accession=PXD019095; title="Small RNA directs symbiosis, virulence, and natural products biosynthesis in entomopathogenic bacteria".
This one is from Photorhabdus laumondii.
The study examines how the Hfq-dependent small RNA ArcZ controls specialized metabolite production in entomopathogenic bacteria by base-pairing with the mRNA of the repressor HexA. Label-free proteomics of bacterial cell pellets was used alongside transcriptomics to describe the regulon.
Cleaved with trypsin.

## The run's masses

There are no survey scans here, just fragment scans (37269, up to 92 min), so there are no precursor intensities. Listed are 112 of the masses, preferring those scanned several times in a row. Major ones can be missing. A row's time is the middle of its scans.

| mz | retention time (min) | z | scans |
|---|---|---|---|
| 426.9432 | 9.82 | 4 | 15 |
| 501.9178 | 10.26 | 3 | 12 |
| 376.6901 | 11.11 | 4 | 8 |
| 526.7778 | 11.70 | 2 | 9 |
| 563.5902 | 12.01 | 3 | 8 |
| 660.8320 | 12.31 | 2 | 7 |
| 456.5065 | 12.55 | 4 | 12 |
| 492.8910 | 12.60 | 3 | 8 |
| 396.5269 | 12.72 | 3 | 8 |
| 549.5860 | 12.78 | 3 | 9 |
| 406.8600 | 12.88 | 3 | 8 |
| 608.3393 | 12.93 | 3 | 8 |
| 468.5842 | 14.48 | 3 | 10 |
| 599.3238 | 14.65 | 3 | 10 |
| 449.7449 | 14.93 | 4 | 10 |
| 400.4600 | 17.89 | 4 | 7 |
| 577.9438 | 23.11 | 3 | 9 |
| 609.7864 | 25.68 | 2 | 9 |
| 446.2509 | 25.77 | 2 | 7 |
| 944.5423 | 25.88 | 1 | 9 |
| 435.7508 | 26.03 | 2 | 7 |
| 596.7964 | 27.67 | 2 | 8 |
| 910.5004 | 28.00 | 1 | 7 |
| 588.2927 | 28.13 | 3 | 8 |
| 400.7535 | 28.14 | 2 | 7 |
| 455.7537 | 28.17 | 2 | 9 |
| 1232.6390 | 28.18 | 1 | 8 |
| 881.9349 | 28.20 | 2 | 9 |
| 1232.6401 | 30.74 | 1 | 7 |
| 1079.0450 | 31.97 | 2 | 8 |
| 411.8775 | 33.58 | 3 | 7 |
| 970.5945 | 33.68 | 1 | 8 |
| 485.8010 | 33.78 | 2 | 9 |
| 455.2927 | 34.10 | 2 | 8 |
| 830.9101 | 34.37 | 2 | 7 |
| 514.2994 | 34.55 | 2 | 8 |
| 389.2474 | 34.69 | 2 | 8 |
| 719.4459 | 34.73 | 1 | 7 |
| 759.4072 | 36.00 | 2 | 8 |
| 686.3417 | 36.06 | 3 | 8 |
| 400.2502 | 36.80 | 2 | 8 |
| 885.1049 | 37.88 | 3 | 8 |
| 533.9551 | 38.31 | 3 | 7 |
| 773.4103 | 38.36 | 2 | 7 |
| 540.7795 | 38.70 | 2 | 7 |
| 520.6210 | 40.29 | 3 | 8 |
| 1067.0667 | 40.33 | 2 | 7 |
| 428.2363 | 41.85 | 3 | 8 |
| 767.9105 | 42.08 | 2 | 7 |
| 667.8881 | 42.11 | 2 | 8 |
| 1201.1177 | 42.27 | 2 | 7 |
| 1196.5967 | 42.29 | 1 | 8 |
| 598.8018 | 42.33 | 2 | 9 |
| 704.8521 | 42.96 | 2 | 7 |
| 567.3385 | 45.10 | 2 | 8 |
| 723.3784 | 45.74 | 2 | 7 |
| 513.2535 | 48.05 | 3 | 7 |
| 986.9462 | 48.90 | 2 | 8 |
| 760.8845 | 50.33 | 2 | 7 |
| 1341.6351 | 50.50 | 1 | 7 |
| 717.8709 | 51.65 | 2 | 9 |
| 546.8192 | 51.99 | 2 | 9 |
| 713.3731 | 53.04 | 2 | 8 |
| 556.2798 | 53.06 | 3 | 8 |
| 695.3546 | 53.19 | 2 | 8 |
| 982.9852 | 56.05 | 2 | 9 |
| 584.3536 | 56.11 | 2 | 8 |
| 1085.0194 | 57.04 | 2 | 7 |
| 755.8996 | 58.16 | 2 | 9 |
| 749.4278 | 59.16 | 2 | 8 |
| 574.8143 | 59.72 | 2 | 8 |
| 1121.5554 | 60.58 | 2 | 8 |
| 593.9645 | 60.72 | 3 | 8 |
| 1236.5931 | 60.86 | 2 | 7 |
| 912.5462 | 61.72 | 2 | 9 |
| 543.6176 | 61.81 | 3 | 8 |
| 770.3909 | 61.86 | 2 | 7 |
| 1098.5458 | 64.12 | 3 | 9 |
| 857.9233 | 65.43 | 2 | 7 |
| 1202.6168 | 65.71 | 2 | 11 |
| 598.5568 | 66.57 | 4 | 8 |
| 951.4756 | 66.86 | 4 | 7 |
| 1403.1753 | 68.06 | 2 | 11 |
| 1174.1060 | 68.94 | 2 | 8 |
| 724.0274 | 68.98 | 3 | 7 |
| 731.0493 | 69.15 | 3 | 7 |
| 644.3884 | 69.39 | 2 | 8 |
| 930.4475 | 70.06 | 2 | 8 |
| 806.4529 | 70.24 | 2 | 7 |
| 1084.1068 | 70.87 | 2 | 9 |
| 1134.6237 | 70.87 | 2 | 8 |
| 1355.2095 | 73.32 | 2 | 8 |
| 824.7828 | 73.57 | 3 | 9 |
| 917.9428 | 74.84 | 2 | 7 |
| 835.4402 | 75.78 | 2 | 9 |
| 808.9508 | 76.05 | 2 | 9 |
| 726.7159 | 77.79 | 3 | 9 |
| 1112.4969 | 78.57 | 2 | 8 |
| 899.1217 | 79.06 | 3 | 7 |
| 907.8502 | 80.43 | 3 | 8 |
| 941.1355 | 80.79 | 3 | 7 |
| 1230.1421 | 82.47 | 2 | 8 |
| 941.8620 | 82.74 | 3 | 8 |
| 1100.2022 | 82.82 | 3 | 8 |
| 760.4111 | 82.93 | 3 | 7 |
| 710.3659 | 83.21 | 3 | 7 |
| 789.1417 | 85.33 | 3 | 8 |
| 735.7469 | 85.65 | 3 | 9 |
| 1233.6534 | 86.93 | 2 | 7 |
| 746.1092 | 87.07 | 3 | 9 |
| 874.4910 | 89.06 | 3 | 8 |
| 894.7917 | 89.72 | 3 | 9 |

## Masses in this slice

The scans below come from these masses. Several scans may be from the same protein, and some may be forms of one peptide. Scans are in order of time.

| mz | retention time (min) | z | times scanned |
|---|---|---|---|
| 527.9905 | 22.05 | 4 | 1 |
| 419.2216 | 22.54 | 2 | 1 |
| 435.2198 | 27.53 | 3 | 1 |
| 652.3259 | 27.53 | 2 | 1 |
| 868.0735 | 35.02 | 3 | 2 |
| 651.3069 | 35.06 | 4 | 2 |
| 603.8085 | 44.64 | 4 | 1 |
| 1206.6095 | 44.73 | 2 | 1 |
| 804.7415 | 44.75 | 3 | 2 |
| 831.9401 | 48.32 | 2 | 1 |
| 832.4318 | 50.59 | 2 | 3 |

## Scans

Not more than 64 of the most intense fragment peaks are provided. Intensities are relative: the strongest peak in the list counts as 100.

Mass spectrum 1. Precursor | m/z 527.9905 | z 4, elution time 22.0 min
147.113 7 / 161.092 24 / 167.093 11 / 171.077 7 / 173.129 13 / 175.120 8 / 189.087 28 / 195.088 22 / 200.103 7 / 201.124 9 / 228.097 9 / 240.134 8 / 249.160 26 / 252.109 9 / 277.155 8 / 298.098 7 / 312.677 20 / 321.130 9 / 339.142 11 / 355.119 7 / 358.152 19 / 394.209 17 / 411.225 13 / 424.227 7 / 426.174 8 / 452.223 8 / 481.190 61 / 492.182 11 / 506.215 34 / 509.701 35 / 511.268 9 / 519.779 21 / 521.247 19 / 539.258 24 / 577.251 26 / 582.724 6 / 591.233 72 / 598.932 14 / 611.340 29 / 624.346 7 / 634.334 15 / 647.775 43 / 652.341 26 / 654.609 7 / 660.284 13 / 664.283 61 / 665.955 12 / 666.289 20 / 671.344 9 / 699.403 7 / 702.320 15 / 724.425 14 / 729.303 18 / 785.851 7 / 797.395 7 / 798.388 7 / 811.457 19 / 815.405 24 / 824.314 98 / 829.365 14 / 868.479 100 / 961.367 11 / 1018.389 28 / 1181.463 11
Fragment assignments: {"175.12": "y1 +R", "506.22": "y4 +GNC[Carbamidomethyl]", "577.25": "y5 +A", "664.28": "y6 +S", "824.31": "y7 +C[Carbamidomethyl]", "961.37": "y8 +H", "481.19": "y8 2+", "321.13": "y8 3+", "1018.39": "y9 +G", "509.70": "y9 2+", "1181.46": "y10 +Y", "591.23": "y10 2+", "647.78": "y11 2+ +L", "729.30": "y12 2+ +Y", "785.85": "y13 2+ +L", "829.37": "y14 2+ +S", "598.93": "y15 3+ +H", "665.96": "y17 3+ +SN", "201.12": "b2 +LS", "452.22": "b4 +NH", "539.26": "b5 +S", "652.34": "b6 +L", "815.41": "b7 +Y", "582.72": "y10-NH3 2+", "521.25": "b5-H2O", "634.33": "b6-H2O", "797.40": "b7-H2O", "173.13": "a2", "424.23": "a4", "511.27": "a5", "624.35": "a6", "167.09": "internal-GH-CO", "195.09": "internal-GH", "249.16": "internal-LY-CO", "252.11": "internal-NH", "277.16": "internal-LY", "298.10": "internal-HC[Carbamidomethyl]", "339.14": "internal-SNH", "355.12": "internal-GHC[Carbamidomethyl]", "358.15": "internal-YGH", "426.17": "internal-SNHS", "666.29": "y17 3+ M+1"}
Peptide: LSNHSLYLYGHC[Carbamidomethyl]SAGNC[Carbamidomethyl]R [very strong]
From: Ferric uptake regulation protein (fur, A0A6L9JJE1)
Likely interfering peptide: STGSITVTYK [z=2] - y1 147.11, b2 189.09, y3 411.23, y5 611.34, y6 724.43, y7 811.46, y8 868.48

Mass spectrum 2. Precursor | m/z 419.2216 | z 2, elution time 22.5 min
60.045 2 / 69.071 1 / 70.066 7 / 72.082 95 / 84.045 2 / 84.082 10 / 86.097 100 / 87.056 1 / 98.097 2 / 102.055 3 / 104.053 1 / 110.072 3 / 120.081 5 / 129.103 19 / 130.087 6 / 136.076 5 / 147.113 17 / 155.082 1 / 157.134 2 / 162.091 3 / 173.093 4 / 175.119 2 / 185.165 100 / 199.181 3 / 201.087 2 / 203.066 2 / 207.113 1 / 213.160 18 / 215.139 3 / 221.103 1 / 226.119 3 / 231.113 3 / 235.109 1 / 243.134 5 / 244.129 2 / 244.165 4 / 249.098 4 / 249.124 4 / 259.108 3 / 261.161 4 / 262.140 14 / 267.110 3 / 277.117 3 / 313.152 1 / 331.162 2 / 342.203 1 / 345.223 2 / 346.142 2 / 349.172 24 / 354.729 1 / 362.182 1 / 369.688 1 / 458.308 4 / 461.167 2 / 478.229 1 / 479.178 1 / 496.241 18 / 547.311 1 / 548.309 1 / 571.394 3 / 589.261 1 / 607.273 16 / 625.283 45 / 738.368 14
Fragment assignments: {"147.11": "y1 +K", "262.14": "y2 +D", "349.17": "y3 +S", "496.24": "y4 +F", "625.28": "y5 +E", "738.37": "y6 +I", "369.69": "y6 2+", "213.16": "b2 +VI", "342.20": "b3 +E", "129.10": "y1-H2O", "130.09": "y1-NH3", "244.13": "y2-H2O", "331.16": "y3-H2O", "478.23": "y4-H2O", "607.27": "y5-H2O", "185.17": "a2", "203.07": "internal-SD", "207.11": "internal-FS-CO", "215.14": "internal-IE-CO", "235.11": "internal-FS", "243.13": "internal-IE", "249.12": "internal-EF-CO", "259.11": "internal-EF-H2O", "277.12": "internal-EF", "479.18": "internal-EFSD", "60.05": "immonium S", "72.08": "immonium V", "84.05": "immonium E-H2O", "84.08": "immonium K-NH3", "86.10": "immonium L/I", "102.06": "immonium E", "120.08": "immonium F"}
Peptide: VIEFSDK [very strong]
From: Ferric uptake regulation protein (fur, A0A6L9JJE1)

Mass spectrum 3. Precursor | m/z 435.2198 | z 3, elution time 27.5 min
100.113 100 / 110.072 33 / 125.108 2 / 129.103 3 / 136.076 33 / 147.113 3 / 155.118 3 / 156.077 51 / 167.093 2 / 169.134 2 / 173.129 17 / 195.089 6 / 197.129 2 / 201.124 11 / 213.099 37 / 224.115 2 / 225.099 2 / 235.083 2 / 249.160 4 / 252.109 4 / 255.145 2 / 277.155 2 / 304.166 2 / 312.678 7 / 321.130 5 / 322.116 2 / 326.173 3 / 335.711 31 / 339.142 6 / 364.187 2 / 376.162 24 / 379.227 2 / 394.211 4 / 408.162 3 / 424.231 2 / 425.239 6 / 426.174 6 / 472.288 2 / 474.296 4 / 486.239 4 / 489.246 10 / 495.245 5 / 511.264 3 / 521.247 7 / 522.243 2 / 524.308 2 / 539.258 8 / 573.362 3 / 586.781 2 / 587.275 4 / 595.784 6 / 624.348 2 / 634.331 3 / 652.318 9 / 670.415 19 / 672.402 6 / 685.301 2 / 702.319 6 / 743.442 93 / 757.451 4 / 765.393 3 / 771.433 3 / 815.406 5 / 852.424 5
Relative to scan 1, this peptide measures about 805.30 Da lighter. The peaks in common include that scan's b2, b5 and b7. Shifted by that mass: scan 1's y8 to 156.08 (y1 here), y9 to 213.10 (y2 here), y10 to 376.16 (y3 here).
Fragment assignments: {"156.08": "y1 +H", "213.10": "y2 +G", "376.16": "y3 +Y", "489.25": "y4 +L", "765.39": "y6 +LY", "852.42": "y7 +S", "495.25": "y8 2+ +H", "595.78": "y10 2+ +SN", "201.12": "b2 +LS", "539.26": "b5 +NHS", "815.41": "b7 +LY", "195.09": "y2-H2O", "486.24": "y8-H2O 2+", "586.78": "y10-H2O 2+", "587.28": "y10-NH3 2+", "521.25": "b5-H2O", "634.33": "b6-H2O", "173.13": "a2", "511.26": "a5", "652.32": "p 2+", "224.12": "internal-NH-CO", "225.10": "internal-HS", "249.16": "internal-LY-CO", "252.11": "internal-NH", "277.16": "internal-LY", "321.13": "internal-SNH-H2O", "339.14": "internal-SNH", "364.19": "internal-SLY", "426.17": "internal-SNHS", "110.07": "immonium H", "136.08": "immonium Y", "522.24": "b5-H2O M+1"}
Peptide: LSNHSLYLYGH [very strong]
From: Ferric uptake regulation protein (fur, A0A6L9JJE1)

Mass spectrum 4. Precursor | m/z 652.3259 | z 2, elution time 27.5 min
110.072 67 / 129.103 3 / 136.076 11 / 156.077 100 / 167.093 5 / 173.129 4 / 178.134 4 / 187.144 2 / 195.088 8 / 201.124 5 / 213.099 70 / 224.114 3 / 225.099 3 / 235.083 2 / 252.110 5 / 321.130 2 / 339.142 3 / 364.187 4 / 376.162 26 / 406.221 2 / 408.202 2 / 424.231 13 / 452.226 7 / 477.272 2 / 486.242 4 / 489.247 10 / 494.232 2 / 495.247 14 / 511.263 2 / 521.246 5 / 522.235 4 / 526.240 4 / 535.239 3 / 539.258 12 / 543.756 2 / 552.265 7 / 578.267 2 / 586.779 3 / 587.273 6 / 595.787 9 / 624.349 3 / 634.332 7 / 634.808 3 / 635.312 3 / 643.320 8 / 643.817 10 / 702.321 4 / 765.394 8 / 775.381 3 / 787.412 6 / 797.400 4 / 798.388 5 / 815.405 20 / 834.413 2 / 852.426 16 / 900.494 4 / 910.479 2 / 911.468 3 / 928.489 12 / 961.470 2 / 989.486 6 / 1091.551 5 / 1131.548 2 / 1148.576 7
Same neutral mass as scan 3, in a different charge state and at about the same time. Shared peaks include scan 3's y1, y2, y3, y4, y6, y7, y8 2+ and y10 2+.
Fragment assignments: {"156.08": "y1 +H", "213.10": "y2 +G", "376.16": "y3 +Y", "489.25": "y4 +L", "765.39": "y6 +LY", "852.43": "y7 +S", "989.49": "y8 +H", "495.25": "y8 2+", "552.27": "y9 2+ +N", "595.79": "y10 2+ +S", "201.12": "b2 +LS", "452.23": "b4 +NH", "539.26": "b5 +S", "815.41": "b7 +LY", "408.20": "b7 2+", "928.49": "b8 +L", "1091.55": "b9 +Y", "1148.58": "b10 +G", "195.09": "y2-H2O", "834.41": "y7-H2O", "486.24": "y8-H2O 2+", "543.76": "y9-NH3 2+", "586.78": "y10-H2O 2+", "587.27": "y10-NH3 2+", "521.25": "b5-H2O", "522.24": "b5-NH3", "634.33": "b6-H2O", "635.31": "b6-NH3", "797.40": "b7-H2O", "910.48": "b8-H2O", "911.47": "b8-NH3", "1131.55": "b10-NH3", "173.13": "a2", "424.23": "a4", "511.26": "a5", "787.41": "a7", "900.49": "a8", "643.32": "p-H2O 2+", "643.82": "p-NH3 2+", "224.11": "internal-NH-CO", "225.10": "internal-HS", "252.11": "internal-NH", "321.13": "internal-SNH-H2O", "339.14": "internal-SNH", "364.19": "internal-SLY", "477.27": "internal-SLYL", "110.07": "immonium H", "136.08": "immonium Y"}
Peptide: LSNHSLYLYGH [very strong]
From: Ferric uptake regulation protein (fur, A0A6L9JJE1)

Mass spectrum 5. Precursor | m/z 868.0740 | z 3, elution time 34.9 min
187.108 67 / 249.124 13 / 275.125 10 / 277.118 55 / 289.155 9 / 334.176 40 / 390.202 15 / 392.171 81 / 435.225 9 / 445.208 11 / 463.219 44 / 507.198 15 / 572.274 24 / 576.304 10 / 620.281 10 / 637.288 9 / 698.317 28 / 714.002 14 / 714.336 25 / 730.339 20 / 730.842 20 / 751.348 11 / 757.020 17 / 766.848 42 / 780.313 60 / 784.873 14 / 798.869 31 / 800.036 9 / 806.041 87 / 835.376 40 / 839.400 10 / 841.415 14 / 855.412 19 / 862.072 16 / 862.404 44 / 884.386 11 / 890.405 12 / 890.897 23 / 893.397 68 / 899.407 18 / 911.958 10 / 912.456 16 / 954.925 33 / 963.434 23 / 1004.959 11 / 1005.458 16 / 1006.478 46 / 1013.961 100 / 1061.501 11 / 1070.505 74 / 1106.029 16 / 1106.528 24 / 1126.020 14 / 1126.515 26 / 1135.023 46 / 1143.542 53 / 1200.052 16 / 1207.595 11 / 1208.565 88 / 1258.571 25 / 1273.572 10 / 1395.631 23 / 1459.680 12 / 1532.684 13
Fragment assignments: {"392.17": "y3 +C[Carbamidomethyl]GR", "507.20": "y4 +D", "620.28": "y5 +L", "780.31": "y6 +C[Carbamidomethyl]", "893.40": "y7 +I", "1006.48": "y8 +L", "1143.54": "y9 +H", "572.27": "y9 2+", "1258.57": "y10 +D", "1395.63": "y11 +H", "698.32": "y11 2+", "1532.68": "y12 +H", "766.85": "y12 2+", "835.38": "y13 2+ +H", "899.41": "y14 2+ +Q", "963.43": "y15 2+ +Q", "1013.96": "y16 2+ +T", "1135.02": "y18 2+ +EL", "757.02": "y18 3+", "1208.57": "y19 2+ +F", "806.04": "y19 3+", "187.11": "b2 +SV", "334.18": "b3 +F", "463.22": "b4 +E", "576.30": "b5 +L", "1207.60": "b10", "1459.68": "b12 +HD", "730.34": "b12 2+", "798.87": "b13 2+ +H", "855.41": "b14 2+ +L", "911.96": "b15 2+ +I", "1106.03": "b18 2+ +C[Carbamidomethyl]LD", "1126.52": "y9-NH3", "890.41": "y14-H2O 2+", "890.90": "y14-NH3 2+", "954.93": "y15-NH3 2+", "1004.96": "y16-H2O 2+", "1061.50": "y17-H2O 2+", "1126.02": "y18-H2O 2+", "1200.05": "y19-NH3 2+", "445.21": "b4-H2O", "435.23": "a4", "862.07": "p-H2O 3+", "862.40": "p-NH3 3+", "249.12": "internal-FE-CO", "275.13": "internal-HH", "277.12": "internal-FE", "390.20": "internal-FEL", "730.84": "b12 2+ M+1", "912.46": "b15 2+ M+1", "1005.46": "y16-H2O 2+ M+1", "1106.53": "b18 2+ M+1"}
Peptide: SVFELTQQHHHDHLIC[Carbamidomethyl]LDC[Carbamidomethyl]GR [very strong]
From: Ferric uptake regulation protein (fur, A0A6L9JJE1)

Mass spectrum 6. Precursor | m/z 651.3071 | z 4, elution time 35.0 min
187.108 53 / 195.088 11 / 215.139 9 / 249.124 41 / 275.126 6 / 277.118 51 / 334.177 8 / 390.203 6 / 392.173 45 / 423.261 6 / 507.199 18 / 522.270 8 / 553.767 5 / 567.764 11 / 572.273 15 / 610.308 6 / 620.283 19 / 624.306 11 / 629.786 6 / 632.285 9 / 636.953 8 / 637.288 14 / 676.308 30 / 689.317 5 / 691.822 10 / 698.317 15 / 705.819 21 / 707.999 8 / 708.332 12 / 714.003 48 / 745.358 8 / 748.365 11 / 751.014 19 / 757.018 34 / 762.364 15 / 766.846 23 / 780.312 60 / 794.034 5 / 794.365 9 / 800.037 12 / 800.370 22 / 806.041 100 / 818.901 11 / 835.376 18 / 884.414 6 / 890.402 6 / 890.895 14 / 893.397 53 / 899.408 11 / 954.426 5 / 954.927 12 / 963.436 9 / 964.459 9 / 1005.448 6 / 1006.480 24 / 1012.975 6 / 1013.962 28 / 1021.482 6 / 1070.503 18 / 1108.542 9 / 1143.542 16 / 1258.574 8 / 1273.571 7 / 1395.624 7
The same neutral mass as scan 5, in a different charge state and at about the same time. Recurring here: that scan's y11 2+, y12 2+, y13 2+, y14 2+, y15 2+, y16 2+, y18 3+ and y19 3+.
Fragment assignments: {"392.17": "y3 +C[Carbamidomethyl]GR", "507.20": "y4 +D", "620.28": "y5 +L", "780.31": "y6 +C[Carbamidomethyl]", "893.40": "y7 +I", "1006.48": "y8 +L", "1143.54": "y9 +H", "572.27": "y9 2+", "1258.57": "y10 +D", "629.79": "y10 2+", "1395.62": "y11 +H", "698.32": "y11 2+", "766.85": "y12 2+ +H", "835.38": "y13 2+ +H", "899.41": "y14 2+ +Q", "963.44": "y15 2+ +Q", "1013.96": "y16 2+ +T", "676.31": "y16 3+", "714.00": "y17 3+ +L", "757.02": "y18 3+ +E", "806.04": "y19 3+ +F", "187.11": "b2 +SV", "334.18": "b3 +F", "689.32": "y11-H2O 2+", "890.40": "y14-H2O 2+", "890.90": "y14-NH3 2+", "954.43": "y15-H2O 2+", "954.93": "y15-NH3 2+", "1005.45": "y16-NH3 2+", "215.14": "internal-LT", "249.12": "internal-FE-CO", "275.13": "internal-HH", "277.12": "internal-FE", "390.20": "internal-FEL"}
Peptide: SVFELTQQHHHDHLIC[Carbamidomethyl]LDC[Carbamidomethyl]GR [very strong]
From: Ferric uptake regulation protein (fur, A0A6L9JJE1)

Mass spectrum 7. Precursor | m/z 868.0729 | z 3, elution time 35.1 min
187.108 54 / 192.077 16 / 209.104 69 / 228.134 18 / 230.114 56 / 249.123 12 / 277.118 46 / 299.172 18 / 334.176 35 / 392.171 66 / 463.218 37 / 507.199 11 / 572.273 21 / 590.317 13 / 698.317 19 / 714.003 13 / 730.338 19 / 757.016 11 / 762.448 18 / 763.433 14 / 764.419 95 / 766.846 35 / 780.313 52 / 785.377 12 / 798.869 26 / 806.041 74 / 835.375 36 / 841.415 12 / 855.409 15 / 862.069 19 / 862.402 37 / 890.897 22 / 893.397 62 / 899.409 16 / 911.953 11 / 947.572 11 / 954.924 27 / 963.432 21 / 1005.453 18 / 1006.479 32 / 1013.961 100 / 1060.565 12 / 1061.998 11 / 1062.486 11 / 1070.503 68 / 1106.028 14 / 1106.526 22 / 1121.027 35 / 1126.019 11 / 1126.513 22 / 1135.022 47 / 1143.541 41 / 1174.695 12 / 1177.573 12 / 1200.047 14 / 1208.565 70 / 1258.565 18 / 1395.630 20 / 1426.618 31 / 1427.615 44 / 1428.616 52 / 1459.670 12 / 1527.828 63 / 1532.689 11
Same neutral mass as scan 6, at another charge and at about the same time. The peaks in common include that scan's y11 2+, y12 2+, y13 2+, y14 2+, y15 2+, y16 2+, y18 3+ and y19 3+.
Fragment assignments: {"392.17": "y3 +C[Carbamidomethyl]GR", "507.20": "y4 +D", "780.31": "y6 +C[Carbamidomethyl]L", "893.40": "y7 +I", "1006.48": "y8 +L", "1143.54": "y9 +H", "572.27": "y9 2+", "1258.57": "y10 +D", "1395.63": "y11 +H", "698.32": "y11 2+", "1532.69": "y12 +H", "766.85": "y12 2+", "835.38": "y13 2+ +H", "899.41": "y14 2+ +Q", "963.43": "y15 2+ +Q", "1013.96": "y16 2+ +T", "1135.02": "y18 2+ +EL", "757.02": "y18 3+", "1208.57": "y19 2+ +F", "806.04": "y19 3+", "187.11": "b2 +SV", "334.18": "b3 +F", "463.22": "b4 +E", "1459.67": "b12", "730.34": "b12 2+", "798.87": "b13 2+ +H", "855.41": "b14 2+ +L", "911.95": "b15 2+ +I", "1106.03": "b18 2+ +C[Carbamidomethyl]LD", "1126.51": "y9-NH3", "890.90": "y14-NH3 2+", "954.92": "y15-NH3 2+", "1005.45": "y16-NH3 2+", "1126.02": "y18-H2O 2+", "1200.05": "y19-NH3 2+", "862.07": "p-H2O 3+", "862.40": "p-NH3 3+", "230.11": "internal-TQ", "249.12": "internal-FE-CO", "277.12": "internal-FE", "1106.53": "b18 2+ M+1"}
Peptide: SVFELTQQHHHDHLIC[Carbamidomethyl]LDC[Carbamidomethyl]GR [very strong]
From: Ferric uptake regulation protein (fur, A0A6L9JJE1)

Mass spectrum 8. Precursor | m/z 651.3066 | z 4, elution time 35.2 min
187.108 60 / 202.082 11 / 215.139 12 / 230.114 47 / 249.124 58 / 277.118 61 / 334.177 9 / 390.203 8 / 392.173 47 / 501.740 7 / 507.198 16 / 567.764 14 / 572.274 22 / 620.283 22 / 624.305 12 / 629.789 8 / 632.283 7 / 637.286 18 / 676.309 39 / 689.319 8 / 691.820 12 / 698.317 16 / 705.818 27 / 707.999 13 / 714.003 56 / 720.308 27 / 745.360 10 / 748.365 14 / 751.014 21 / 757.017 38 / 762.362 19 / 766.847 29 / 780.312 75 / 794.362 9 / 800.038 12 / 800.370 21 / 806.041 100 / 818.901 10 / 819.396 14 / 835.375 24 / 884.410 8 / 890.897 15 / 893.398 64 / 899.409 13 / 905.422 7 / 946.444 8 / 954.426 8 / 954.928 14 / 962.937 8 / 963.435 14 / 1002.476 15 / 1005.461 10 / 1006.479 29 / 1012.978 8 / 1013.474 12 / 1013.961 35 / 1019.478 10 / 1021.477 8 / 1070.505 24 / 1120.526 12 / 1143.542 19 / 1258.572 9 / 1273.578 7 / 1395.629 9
The same neutral mass as scan 7, at another charge and at about the same time. The peaks in common include scan 7's y11 2+, y12 2+, y13 2+, y14 2+, y15 2+, y16 2+, y18 3+ and y19 3+.
Fragment assignments: {"392.17": "y3 +C[Carbamidomethyl]GR", "507.20": "y4 +D", "620.28": "y5 +L", "780.31": "y6 +C[Carbamidomethyl]", "893.40": "y7 +I", "1006.48": "y8 +L", "1143.54": "y9 +H", "572.27": "y9 2+", "1258.57": "y10 +D", "629.79": "y10 2+", "1395.63": "y11 +H", "698.32": "y11 2+", "766.85": "y12 2+ +H", "835.38": "y13 2+ +H", "899.41": "y14 2+ +Q", "963.44": "y15 2+ +Q", "1013.96": "y16 2+ +T", "676.31": "y16 3+", "714.00": "y17 3+ +L", "757.02": "y18 3+ +E", "806.04": "y19 3+ +F", "187.11": "b2 +SV", "334.18": "b3 +F", "890.90": "y14-NH3 2+", "954.43": "y15-H2O 2+", "954.93": "y15-NH3 2+", "215.14": "internal-LT", "230.11": "internal-TQ", "249.12": "internal-FE-CO", "277.12": "internal-FE", "390.20": "internal-FEL"}
Peptide: SVFELTQQHHHDHLIC[Carbamidomethyl]LDC[Carbamidomethyl]GR [very strong]
From: Ferric uptake regulation protein (fur, A0A6L9JJE1)

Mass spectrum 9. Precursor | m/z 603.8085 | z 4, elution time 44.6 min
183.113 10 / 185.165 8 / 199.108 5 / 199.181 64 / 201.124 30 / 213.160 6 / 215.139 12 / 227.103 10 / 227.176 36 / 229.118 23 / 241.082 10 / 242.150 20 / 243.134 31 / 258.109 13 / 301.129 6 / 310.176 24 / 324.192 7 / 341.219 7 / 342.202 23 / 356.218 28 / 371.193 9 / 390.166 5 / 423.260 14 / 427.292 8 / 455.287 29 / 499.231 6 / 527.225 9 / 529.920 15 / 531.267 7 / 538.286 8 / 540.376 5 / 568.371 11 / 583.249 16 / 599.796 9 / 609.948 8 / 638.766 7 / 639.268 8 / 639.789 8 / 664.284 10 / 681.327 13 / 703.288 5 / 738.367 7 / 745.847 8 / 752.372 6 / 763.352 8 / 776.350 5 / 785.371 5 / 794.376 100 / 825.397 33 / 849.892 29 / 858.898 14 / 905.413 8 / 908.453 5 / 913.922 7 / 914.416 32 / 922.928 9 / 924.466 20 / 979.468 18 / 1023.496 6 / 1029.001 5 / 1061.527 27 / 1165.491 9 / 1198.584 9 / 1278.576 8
Fragment assignments: {"310.18": "y2 +YK", "423.26": "y3 +L", "538.29": "y4 +D", "738.37": "y6 +AE", "825.40": "y7 +S", "924.47": "y8 +V", "1061.53": "y9 +H", "531.27": "y9 2+", "1198.58": "y10 +H", "599.80": "y10 2+", "681.33": "y11 2+ +Y", "745.85": "y12 2+ +E", "794.38": "y13 2+ +P", "529.92": "y13 3+", "858.90": "y14 2+ +E", "922.93": "y15 2+ +Q", "979.47": "y16 2+ +L", "1029.00": "y17 2+ +V", "227.18": "b2 +IL", "356.22": "b3 +E", "455.29": "b4 +V", "568.37": "b5 +L", "785.37": "y13-H2O 2+", "849.89": "y14-H2O 2+", "913.92": "y15-H2O 2+", "914.42": "y15-NH3 2+", "199.18": "a2", "427.29": "a4", "540.38": "a5", "185.17": "internal-VL-CO", "199.11": "internal-EP-CO", "201.12": "internal-EV-CO", "213.16": "internal-VL", "215.14": "internal-LE-CO", "227.10": "internal-EP", "229.12": "internal-EV", "242.15": "internal-LQ", "243.13": "internal-LE", "258.11": "internal-QE", "301.13": "internal-YH", "324.19": "internal-LEV-H2O", "341.22": "internal-VLQ", "342.20": "internal-LEV", "371.19": "internal-LQE", "390.17": "internal-PEY", "527.23": "internal-PEYH", "664.28": "internal-PEYHH", "763.35": "internal-PEYHHV"}
Peptide: ILEVLQEPEYHHVSAEDLYK [very strong]
From: Ferric uptake regulation protein (fur, A0A6L9JJE1)

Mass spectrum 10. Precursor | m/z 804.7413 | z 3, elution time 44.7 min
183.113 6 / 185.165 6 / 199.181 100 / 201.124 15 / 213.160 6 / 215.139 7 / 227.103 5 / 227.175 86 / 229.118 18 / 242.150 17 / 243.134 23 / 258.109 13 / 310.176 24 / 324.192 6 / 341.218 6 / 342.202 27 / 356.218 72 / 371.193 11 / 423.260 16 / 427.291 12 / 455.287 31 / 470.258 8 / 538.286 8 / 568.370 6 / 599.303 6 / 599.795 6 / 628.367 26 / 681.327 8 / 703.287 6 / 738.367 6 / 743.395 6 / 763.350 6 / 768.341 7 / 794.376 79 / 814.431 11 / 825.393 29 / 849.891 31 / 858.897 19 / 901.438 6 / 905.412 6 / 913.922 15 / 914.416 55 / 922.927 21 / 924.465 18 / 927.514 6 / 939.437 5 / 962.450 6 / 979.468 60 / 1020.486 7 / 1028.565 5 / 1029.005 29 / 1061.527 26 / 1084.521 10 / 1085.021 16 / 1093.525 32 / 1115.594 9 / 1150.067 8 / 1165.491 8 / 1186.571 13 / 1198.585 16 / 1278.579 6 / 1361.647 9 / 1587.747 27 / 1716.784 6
The same neutral mass as scan 9, at another charge and at about the same time. The peaks in common include scan 9's y10, y10 2+, y11 2+, y13 2+, y14 2+, y15 2+, y16 2+ and y17 2+.
Fragment assignments: {"310.18": "y2 +YK", "423.26": "y3 +L", "538.29": "y4 +D", "738.37": "y6 +AE", "825.39": "y7 +S", "924.47": "y8 +V", "1061.53": "y9 +H", "1198.59": "y10 +H", "599.80": "y10 2+", "1361.65": "y11 +Y", "681.33": "y11 2+", "1587.75": "y13 +PE", "794.38": "y13 2+", "1716.78": "y14 +E", "858.90": "y14 2+", "922.93": "y15 2+ +Q", "979.47": "y16 2+ +L", "1029.01": "y17 2+ +V", "1093.53": "y18 2+ +E", "1150.07": "y19 2+ +L", "227.18": "b2 +IL", "356.22": "b3 +E", "455.29": "b4 +V", "568.37": "b5 +L", "849.89": "y14-H2O 2+", "913.92": "y15-H2O 2+", "914.42": "y15-NH3 2+", "1020.49": "y17-NH3 2+", "1084.52": "y18-H2O 2+", "199.18": "a2", "427.29": "a4", "185.17": "internal-VL-CO", "201.12": "internal-EV-CO", "213.16": "internal-VL", "215.14": "internal-LE-CO", "227.10": "internal-EP", "229.12": "internal-EV", "242.15": "internal-LQ", "243.13": "internal-LE", "258.11": "internal-QE", "324.19": "internal-LEV-H2O", "341.22": "internal-VLQ", "342.20": "internal-LEV", "371.19": "internal-LQE", "470.26": "internal-EVLQ", "763.35": "internal-PEYHHV", "1085.02": "y18-H2O 2+ M+1"}
Peptide: ILEVLQEPEYHHVSAEDLYK [very strong]
From: Ferric uptake regulation protein (fur, A0A6L9JJE1)

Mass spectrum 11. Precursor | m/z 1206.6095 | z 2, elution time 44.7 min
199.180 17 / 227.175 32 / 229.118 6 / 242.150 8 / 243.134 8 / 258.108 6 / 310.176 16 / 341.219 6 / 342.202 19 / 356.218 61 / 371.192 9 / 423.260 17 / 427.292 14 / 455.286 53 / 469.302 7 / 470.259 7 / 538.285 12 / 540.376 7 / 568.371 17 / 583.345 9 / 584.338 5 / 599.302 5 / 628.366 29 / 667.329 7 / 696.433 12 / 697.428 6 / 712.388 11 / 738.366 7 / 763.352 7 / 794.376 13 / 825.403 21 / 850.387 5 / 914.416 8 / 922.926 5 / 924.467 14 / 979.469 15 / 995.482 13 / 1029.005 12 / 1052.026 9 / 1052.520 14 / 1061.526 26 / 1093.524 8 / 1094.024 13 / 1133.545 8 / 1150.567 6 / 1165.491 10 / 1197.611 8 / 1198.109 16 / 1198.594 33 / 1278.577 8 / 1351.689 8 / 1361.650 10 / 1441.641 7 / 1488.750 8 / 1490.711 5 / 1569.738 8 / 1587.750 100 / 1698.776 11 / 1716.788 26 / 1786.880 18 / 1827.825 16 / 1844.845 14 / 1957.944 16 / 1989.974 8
The same neutral mass as scan 9, at another charge and at about the same time. Shared peaks include that scan's y7, y8, y9, y10, y13 2+, y15 2+, y16 2+ and y17 2+.
Fragment assignments: {"310.18": "y2 +YK", "423.26": "y3 +L", "538.29": "y4 +D", "667.33": "y5 +E", "738.37": "y6 +A", "825.40": "y7 +S", "924.47": "y8 +V", "1061.53": "y9 +H", "1198.59": "y10 +H", "1361.65": "y11 +Y", "1587.75": "y13 +PE", "794.38": "y13 2+", "1716.79": "y14 +E", "1844.85": "y15 +Q", "922.93": "y15 2+", "1957.94": "y16 +L", "979.47": "y16 2+", "1029.01": "y17 2+ +V", "1093.52": "y18 2+ +E", "227.18": "b2 +IL", "356.22": "b3 +E", "455.29": "b4 +V", "568.37": "b5 +L", "696.43": "b6 +Q", "1351.69": "b11", "1488.75": "b12 +H", "995.48": "b17 2+", "1052.03": "b18 2+ +L", "1133.55": "b19 2+ +Y", "1569.74": "y13-H2O", "1698.78": "y14-H2O", "850.39": "y14-NH3 2+", "1827.83": "y15-NH3", "914.42": "y15-NH3 2+", "199.18": "a2", "427.29": "a4", "540.38": "a5", "1197.61": "p-H2O 2+", "229.12": "internal-EV", "242.15": "internal-LQ", "243.13": "internal-LE", "258.11": "internal-QE", "341.22": "internal-VLQ", "342.20": "internal-LEV", "371.19": "internal-LQE", "470.26": "internal-EVLQ", "763.35": "internal-PEYHHV", "697.43": "b6 M+1", "1052.52": "b18 2+ M+1", "1094.02": "y18 2+ M+1", "1198.11": "p-H2O 2+ M+1"}
Peptide: ILEVLQEPEYHHVSAEDLYK [very strong]
From: Ferric uptake regulation protein (fur, A0A6L9JJE1)

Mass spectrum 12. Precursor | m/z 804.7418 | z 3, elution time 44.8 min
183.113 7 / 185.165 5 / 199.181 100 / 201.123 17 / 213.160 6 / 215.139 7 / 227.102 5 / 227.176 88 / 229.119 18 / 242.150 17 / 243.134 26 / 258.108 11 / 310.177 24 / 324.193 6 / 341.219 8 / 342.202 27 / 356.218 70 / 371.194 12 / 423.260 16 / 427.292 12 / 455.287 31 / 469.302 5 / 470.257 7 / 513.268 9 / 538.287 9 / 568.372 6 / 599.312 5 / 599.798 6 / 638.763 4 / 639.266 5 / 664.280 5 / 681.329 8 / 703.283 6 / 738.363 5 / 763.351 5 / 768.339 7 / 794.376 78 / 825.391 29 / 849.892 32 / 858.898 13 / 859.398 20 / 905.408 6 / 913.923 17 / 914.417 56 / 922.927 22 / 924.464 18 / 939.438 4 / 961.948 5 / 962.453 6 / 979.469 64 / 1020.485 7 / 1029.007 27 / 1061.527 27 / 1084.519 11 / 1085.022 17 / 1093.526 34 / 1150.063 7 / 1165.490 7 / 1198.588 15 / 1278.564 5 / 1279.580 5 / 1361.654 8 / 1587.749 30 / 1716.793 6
The same neutral mass as scan 11, at another charge and at about the same time. Recurring here: that scan's y11, y13, y13 2+, y14, y15 2+, y16 2+, y17 2+ and y18 2+.
Fragment assignments: {"310.18": "y2 +YK", "423.26": "y3 +L", "538.29": "y4 +D", "738.36": "y6 +AE", "825.39": "y7 +S", "924.46": "y8 +V", "1061.53": "y9 +H", "1198.59": "y10 +H", "599.80": "y10 2+", "1361.65": "y11 +Y", "681.33": "y11 2+", "1587.75": "y13 +PE", "794.38": "y13 2+", "1716.79": "y14 +E", "858.90": "y14 2+", "922.93": "y15 2+ +Q", "979.47": "y16 2+ +L", "1029.01": "y17 2+ +V", "1093.53": "y18 2+ +E", "1150.06": "y19 2+ +L", "227.18": "b2 +IL", "356.22": "b3 +E", "455.29": "b4 +V", "568.37": "b5 +L", "849.89": "y14-H2O 2+", "913.92": "y15-H2O 2+", "914.42": "y15-NH3 2+", "1020.49": "y17-NH3 2+", "1084.52": "y18-H2O 2+", "1085.02": "y18-NH3 2+", "199.18": "a2", "427.29": "a4", "185.17": "internal-VL-CO", "201.12": "internal-EV-CO", "213.16": "internal-VL", "215.14": "internal-LE-CO", "227.10": "internal-EP", "229.12": "internal-EV", "242.15": "internal-LQ", "243.13": "internal-LE", "258.11": "internal-QE", "324.19": "internal-LEV-H2O", "341.22": "internal-VLQ", "342.20": "internal-LEV", "371.19": "internal-LQE", "470.26": "internal-EVLQ", "664.28": "internal-PEYHH", "763.35": "internal-PEYHHV", "859.40": "y14 2+ M+1"}
Peptide: ILEVLQEPEYHHVSAEDLYK [very strong]
From: Ferric uptake regulation protein (fur, A0A6L9JJE1)

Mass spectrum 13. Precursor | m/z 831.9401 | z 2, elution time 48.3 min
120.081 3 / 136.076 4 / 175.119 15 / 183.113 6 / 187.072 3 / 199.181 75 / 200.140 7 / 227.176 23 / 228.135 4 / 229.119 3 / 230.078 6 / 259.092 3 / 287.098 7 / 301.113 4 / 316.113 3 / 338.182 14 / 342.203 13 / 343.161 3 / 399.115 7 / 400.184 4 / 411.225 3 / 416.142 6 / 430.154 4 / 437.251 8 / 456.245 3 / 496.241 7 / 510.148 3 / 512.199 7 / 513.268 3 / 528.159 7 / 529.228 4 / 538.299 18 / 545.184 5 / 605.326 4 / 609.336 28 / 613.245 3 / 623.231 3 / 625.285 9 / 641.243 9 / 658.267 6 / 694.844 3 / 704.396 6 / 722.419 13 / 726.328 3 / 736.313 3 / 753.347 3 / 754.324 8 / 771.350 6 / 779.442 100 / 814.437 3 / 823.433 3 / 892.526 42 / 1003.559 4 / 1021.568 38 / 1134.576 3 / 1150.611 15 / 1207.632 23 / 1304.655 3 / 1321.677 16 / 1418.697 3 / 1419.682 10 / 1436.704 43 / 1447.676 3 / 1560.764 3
Fragment assignments: {"175.12": "y1 +R", "338.18": "y2 +Y", "437.25": "y3 +V", "538.30": "y4 +T", "609.34": "y5 +A", "722.42": "y6 +L", "779.44": "y7 +G", "892.53": "y8 +I", "1021.57": "y9 +E", "1150.61": "y10 +E", "1207.63": "y11 +G", "1321.68": "y12 +N", "1436.70": "y13 +D", "227.18": "b2 +LI", "342.20": "b3 +D", "456.25": "b4 +N", "513.27": "b5 +G", "771.35": "b7 +EE", "1003.56": "y9-H2O", "1304.66": "y12-NH3", "1418.70": "y13-H2O", "1419.68": "y13-NH3", "496.24": "b5-NH3", "625.29": "b6-NH3", "753.35": "b7-H2O", "754.32": "b7-NH3", "199.18": "a2", "823.43": "p-NH3 2+", "187.07": "internal-GE", "229.12": "internal-ID", "230.08": "internal-DN", "259.09": "internal-EE", "287.10": "internal-DNG", "301.11": "internal-NGE", "316.11": "internal-GEE", "343.16": "internal-IDN", "400.18": "internal-IDNG", "416.14": "internal-DNGE", "430.15": "internal-NGEE", "136.08": "immonium Y"}
Peptide: LIDNGEEIGLATVYR [very strong]
From: Ferric uptake regulation protein (fur, A0A6L9JJE1)

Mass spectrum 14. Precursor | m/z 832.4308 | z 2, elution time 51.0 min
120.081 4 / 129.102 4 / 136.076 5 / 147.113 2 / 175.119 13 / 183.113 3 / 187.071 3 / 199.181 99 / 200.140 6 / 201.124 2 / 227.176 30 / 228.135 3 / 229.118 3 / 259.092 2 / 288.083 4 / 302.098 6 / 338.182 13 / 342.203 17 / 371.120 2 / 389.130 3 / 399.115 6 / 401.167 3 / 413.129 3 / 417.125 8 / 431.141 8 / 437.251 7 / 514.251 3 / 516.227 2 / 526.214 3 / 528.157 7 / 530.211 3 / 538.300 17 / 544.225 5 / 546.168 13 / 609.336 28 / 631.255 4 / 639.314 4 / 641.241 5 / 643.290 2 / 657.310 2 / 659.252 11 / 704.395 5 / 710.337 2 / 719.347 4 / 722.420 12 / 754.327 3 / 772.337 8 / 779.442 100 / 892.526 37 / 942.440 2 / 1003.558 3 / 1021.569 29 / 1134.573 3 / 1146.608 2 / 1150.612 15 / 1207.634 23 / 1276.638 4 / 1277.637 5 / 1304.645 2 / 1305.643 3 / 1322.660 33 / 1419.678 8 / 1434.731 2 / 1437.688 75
Compared with scan 13, the neutral mass is about 0.98 Da heavier. Shared peaks include scan 13's y4, y5, y6, y7, y8, y9, y10 and y11. Shifted by that mass: scan 13's b5 to 514.25, b7 to 772.34, y12 to 1322.66, y13 to 1437.69.
Fragment assignments: {"175.12": "y1 +R", "338.18": "y2 +Y", "437.25": "y3 +V", "538.30": "y4 +T", "609.34": "y5 +A", "722.42": "y6 +L", "779.44": "y7 +G", "892.53": "y8 +I", "1021.57": "y9 +E", "1150.61": "y10 +E", "1207.63": "y11 +G", "1322.66": "y12 +N[Deamidated]", "1437.69": "y13 +D", "719.35": "y13 2+", "227.18": "b2 +LI", "342.20": "b3 +D", "514.25": "b5 +N[Deamidated]G", "643.29": "b6 +E", "772.34": "b7 +E", "942.44": "b9 +IG", "1003.56": "y9-H2O", "1304.65": "y12-H2O", "1305.64": "y12-NH3", "1419.68": "y13-H2O", "710.34": "y13-H2O 2+", "754.33": "b7-H2O", "199.18": "a2", "183.11": "internal-TV-H2O", "187.07": "internal-GE", "201.12": "internal-TV", "229.12": "internal-ID", "259.09": "internal-EE", "288.08": "internal-DN[Deamidated]G", "302.10": "internal-N[Deamidated]GE", "401.17": "internal-IDN[Deamidated]G", "417.13": "internal-DN[Deamidated]GE", "431.14": "internal-N[Deamidated]GEE", "136.08": "immonium Y"}
Peptide: LIDN[Deamidated]GEEIGLATVYR [very strong]
From: Ferric uptake regulation protein (fur, A0A6L9JJE1)

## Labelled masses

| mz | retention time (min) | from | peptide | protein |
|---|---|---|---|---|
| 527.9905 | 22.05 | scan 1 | LSNHSLYLYGHC[Carbamidomethyl]SAGNC[Carbamidomethyl]R | fur |
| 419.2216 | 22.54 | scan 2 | VIEFSDK | fur |
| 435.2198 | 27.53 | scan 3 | LSNHSLYLYGH | fur |
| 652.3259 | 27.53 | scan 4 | LSNHSLYLYGH | fur |
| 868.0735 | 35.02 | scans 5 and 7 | SVFELTQQHHHDHLIC[Carbamidomethyl]LDC[Carbamidomethyl]GR | fur |
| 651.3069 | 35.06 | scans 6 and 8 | SVFELTQQHHHDHLIC[Carbamidomethyl]LDC[Carbamidomethyl]GR | fur |
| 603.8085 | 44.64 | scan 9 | ILEVLQEPEYHHVSAEDLYK | fur |
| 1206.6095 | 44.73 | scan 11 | ILEVLQEPEYHHVSAEDLYK | fur |
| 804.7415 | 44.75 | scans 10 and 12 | ILEVLQEPEYHHVSAEDLYK | fur |
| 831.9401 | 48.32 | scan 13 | LIDNGEEIGLATVYR | fur |
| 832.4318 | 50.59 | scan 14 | LIDN[Deamidated]GEEIGLATVYR | fur |

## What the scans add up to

- Scans 1, 2, 3, 4, 5, 6, 7, 8, 9, 10, 11, 12, 13 and 14: 6 peptides of Ferric uptake regulation protein (fur, A0A6L9JJE1). These scans cover residues 22-41, 43-57, 78-105 and 122-139 of its 148 residues.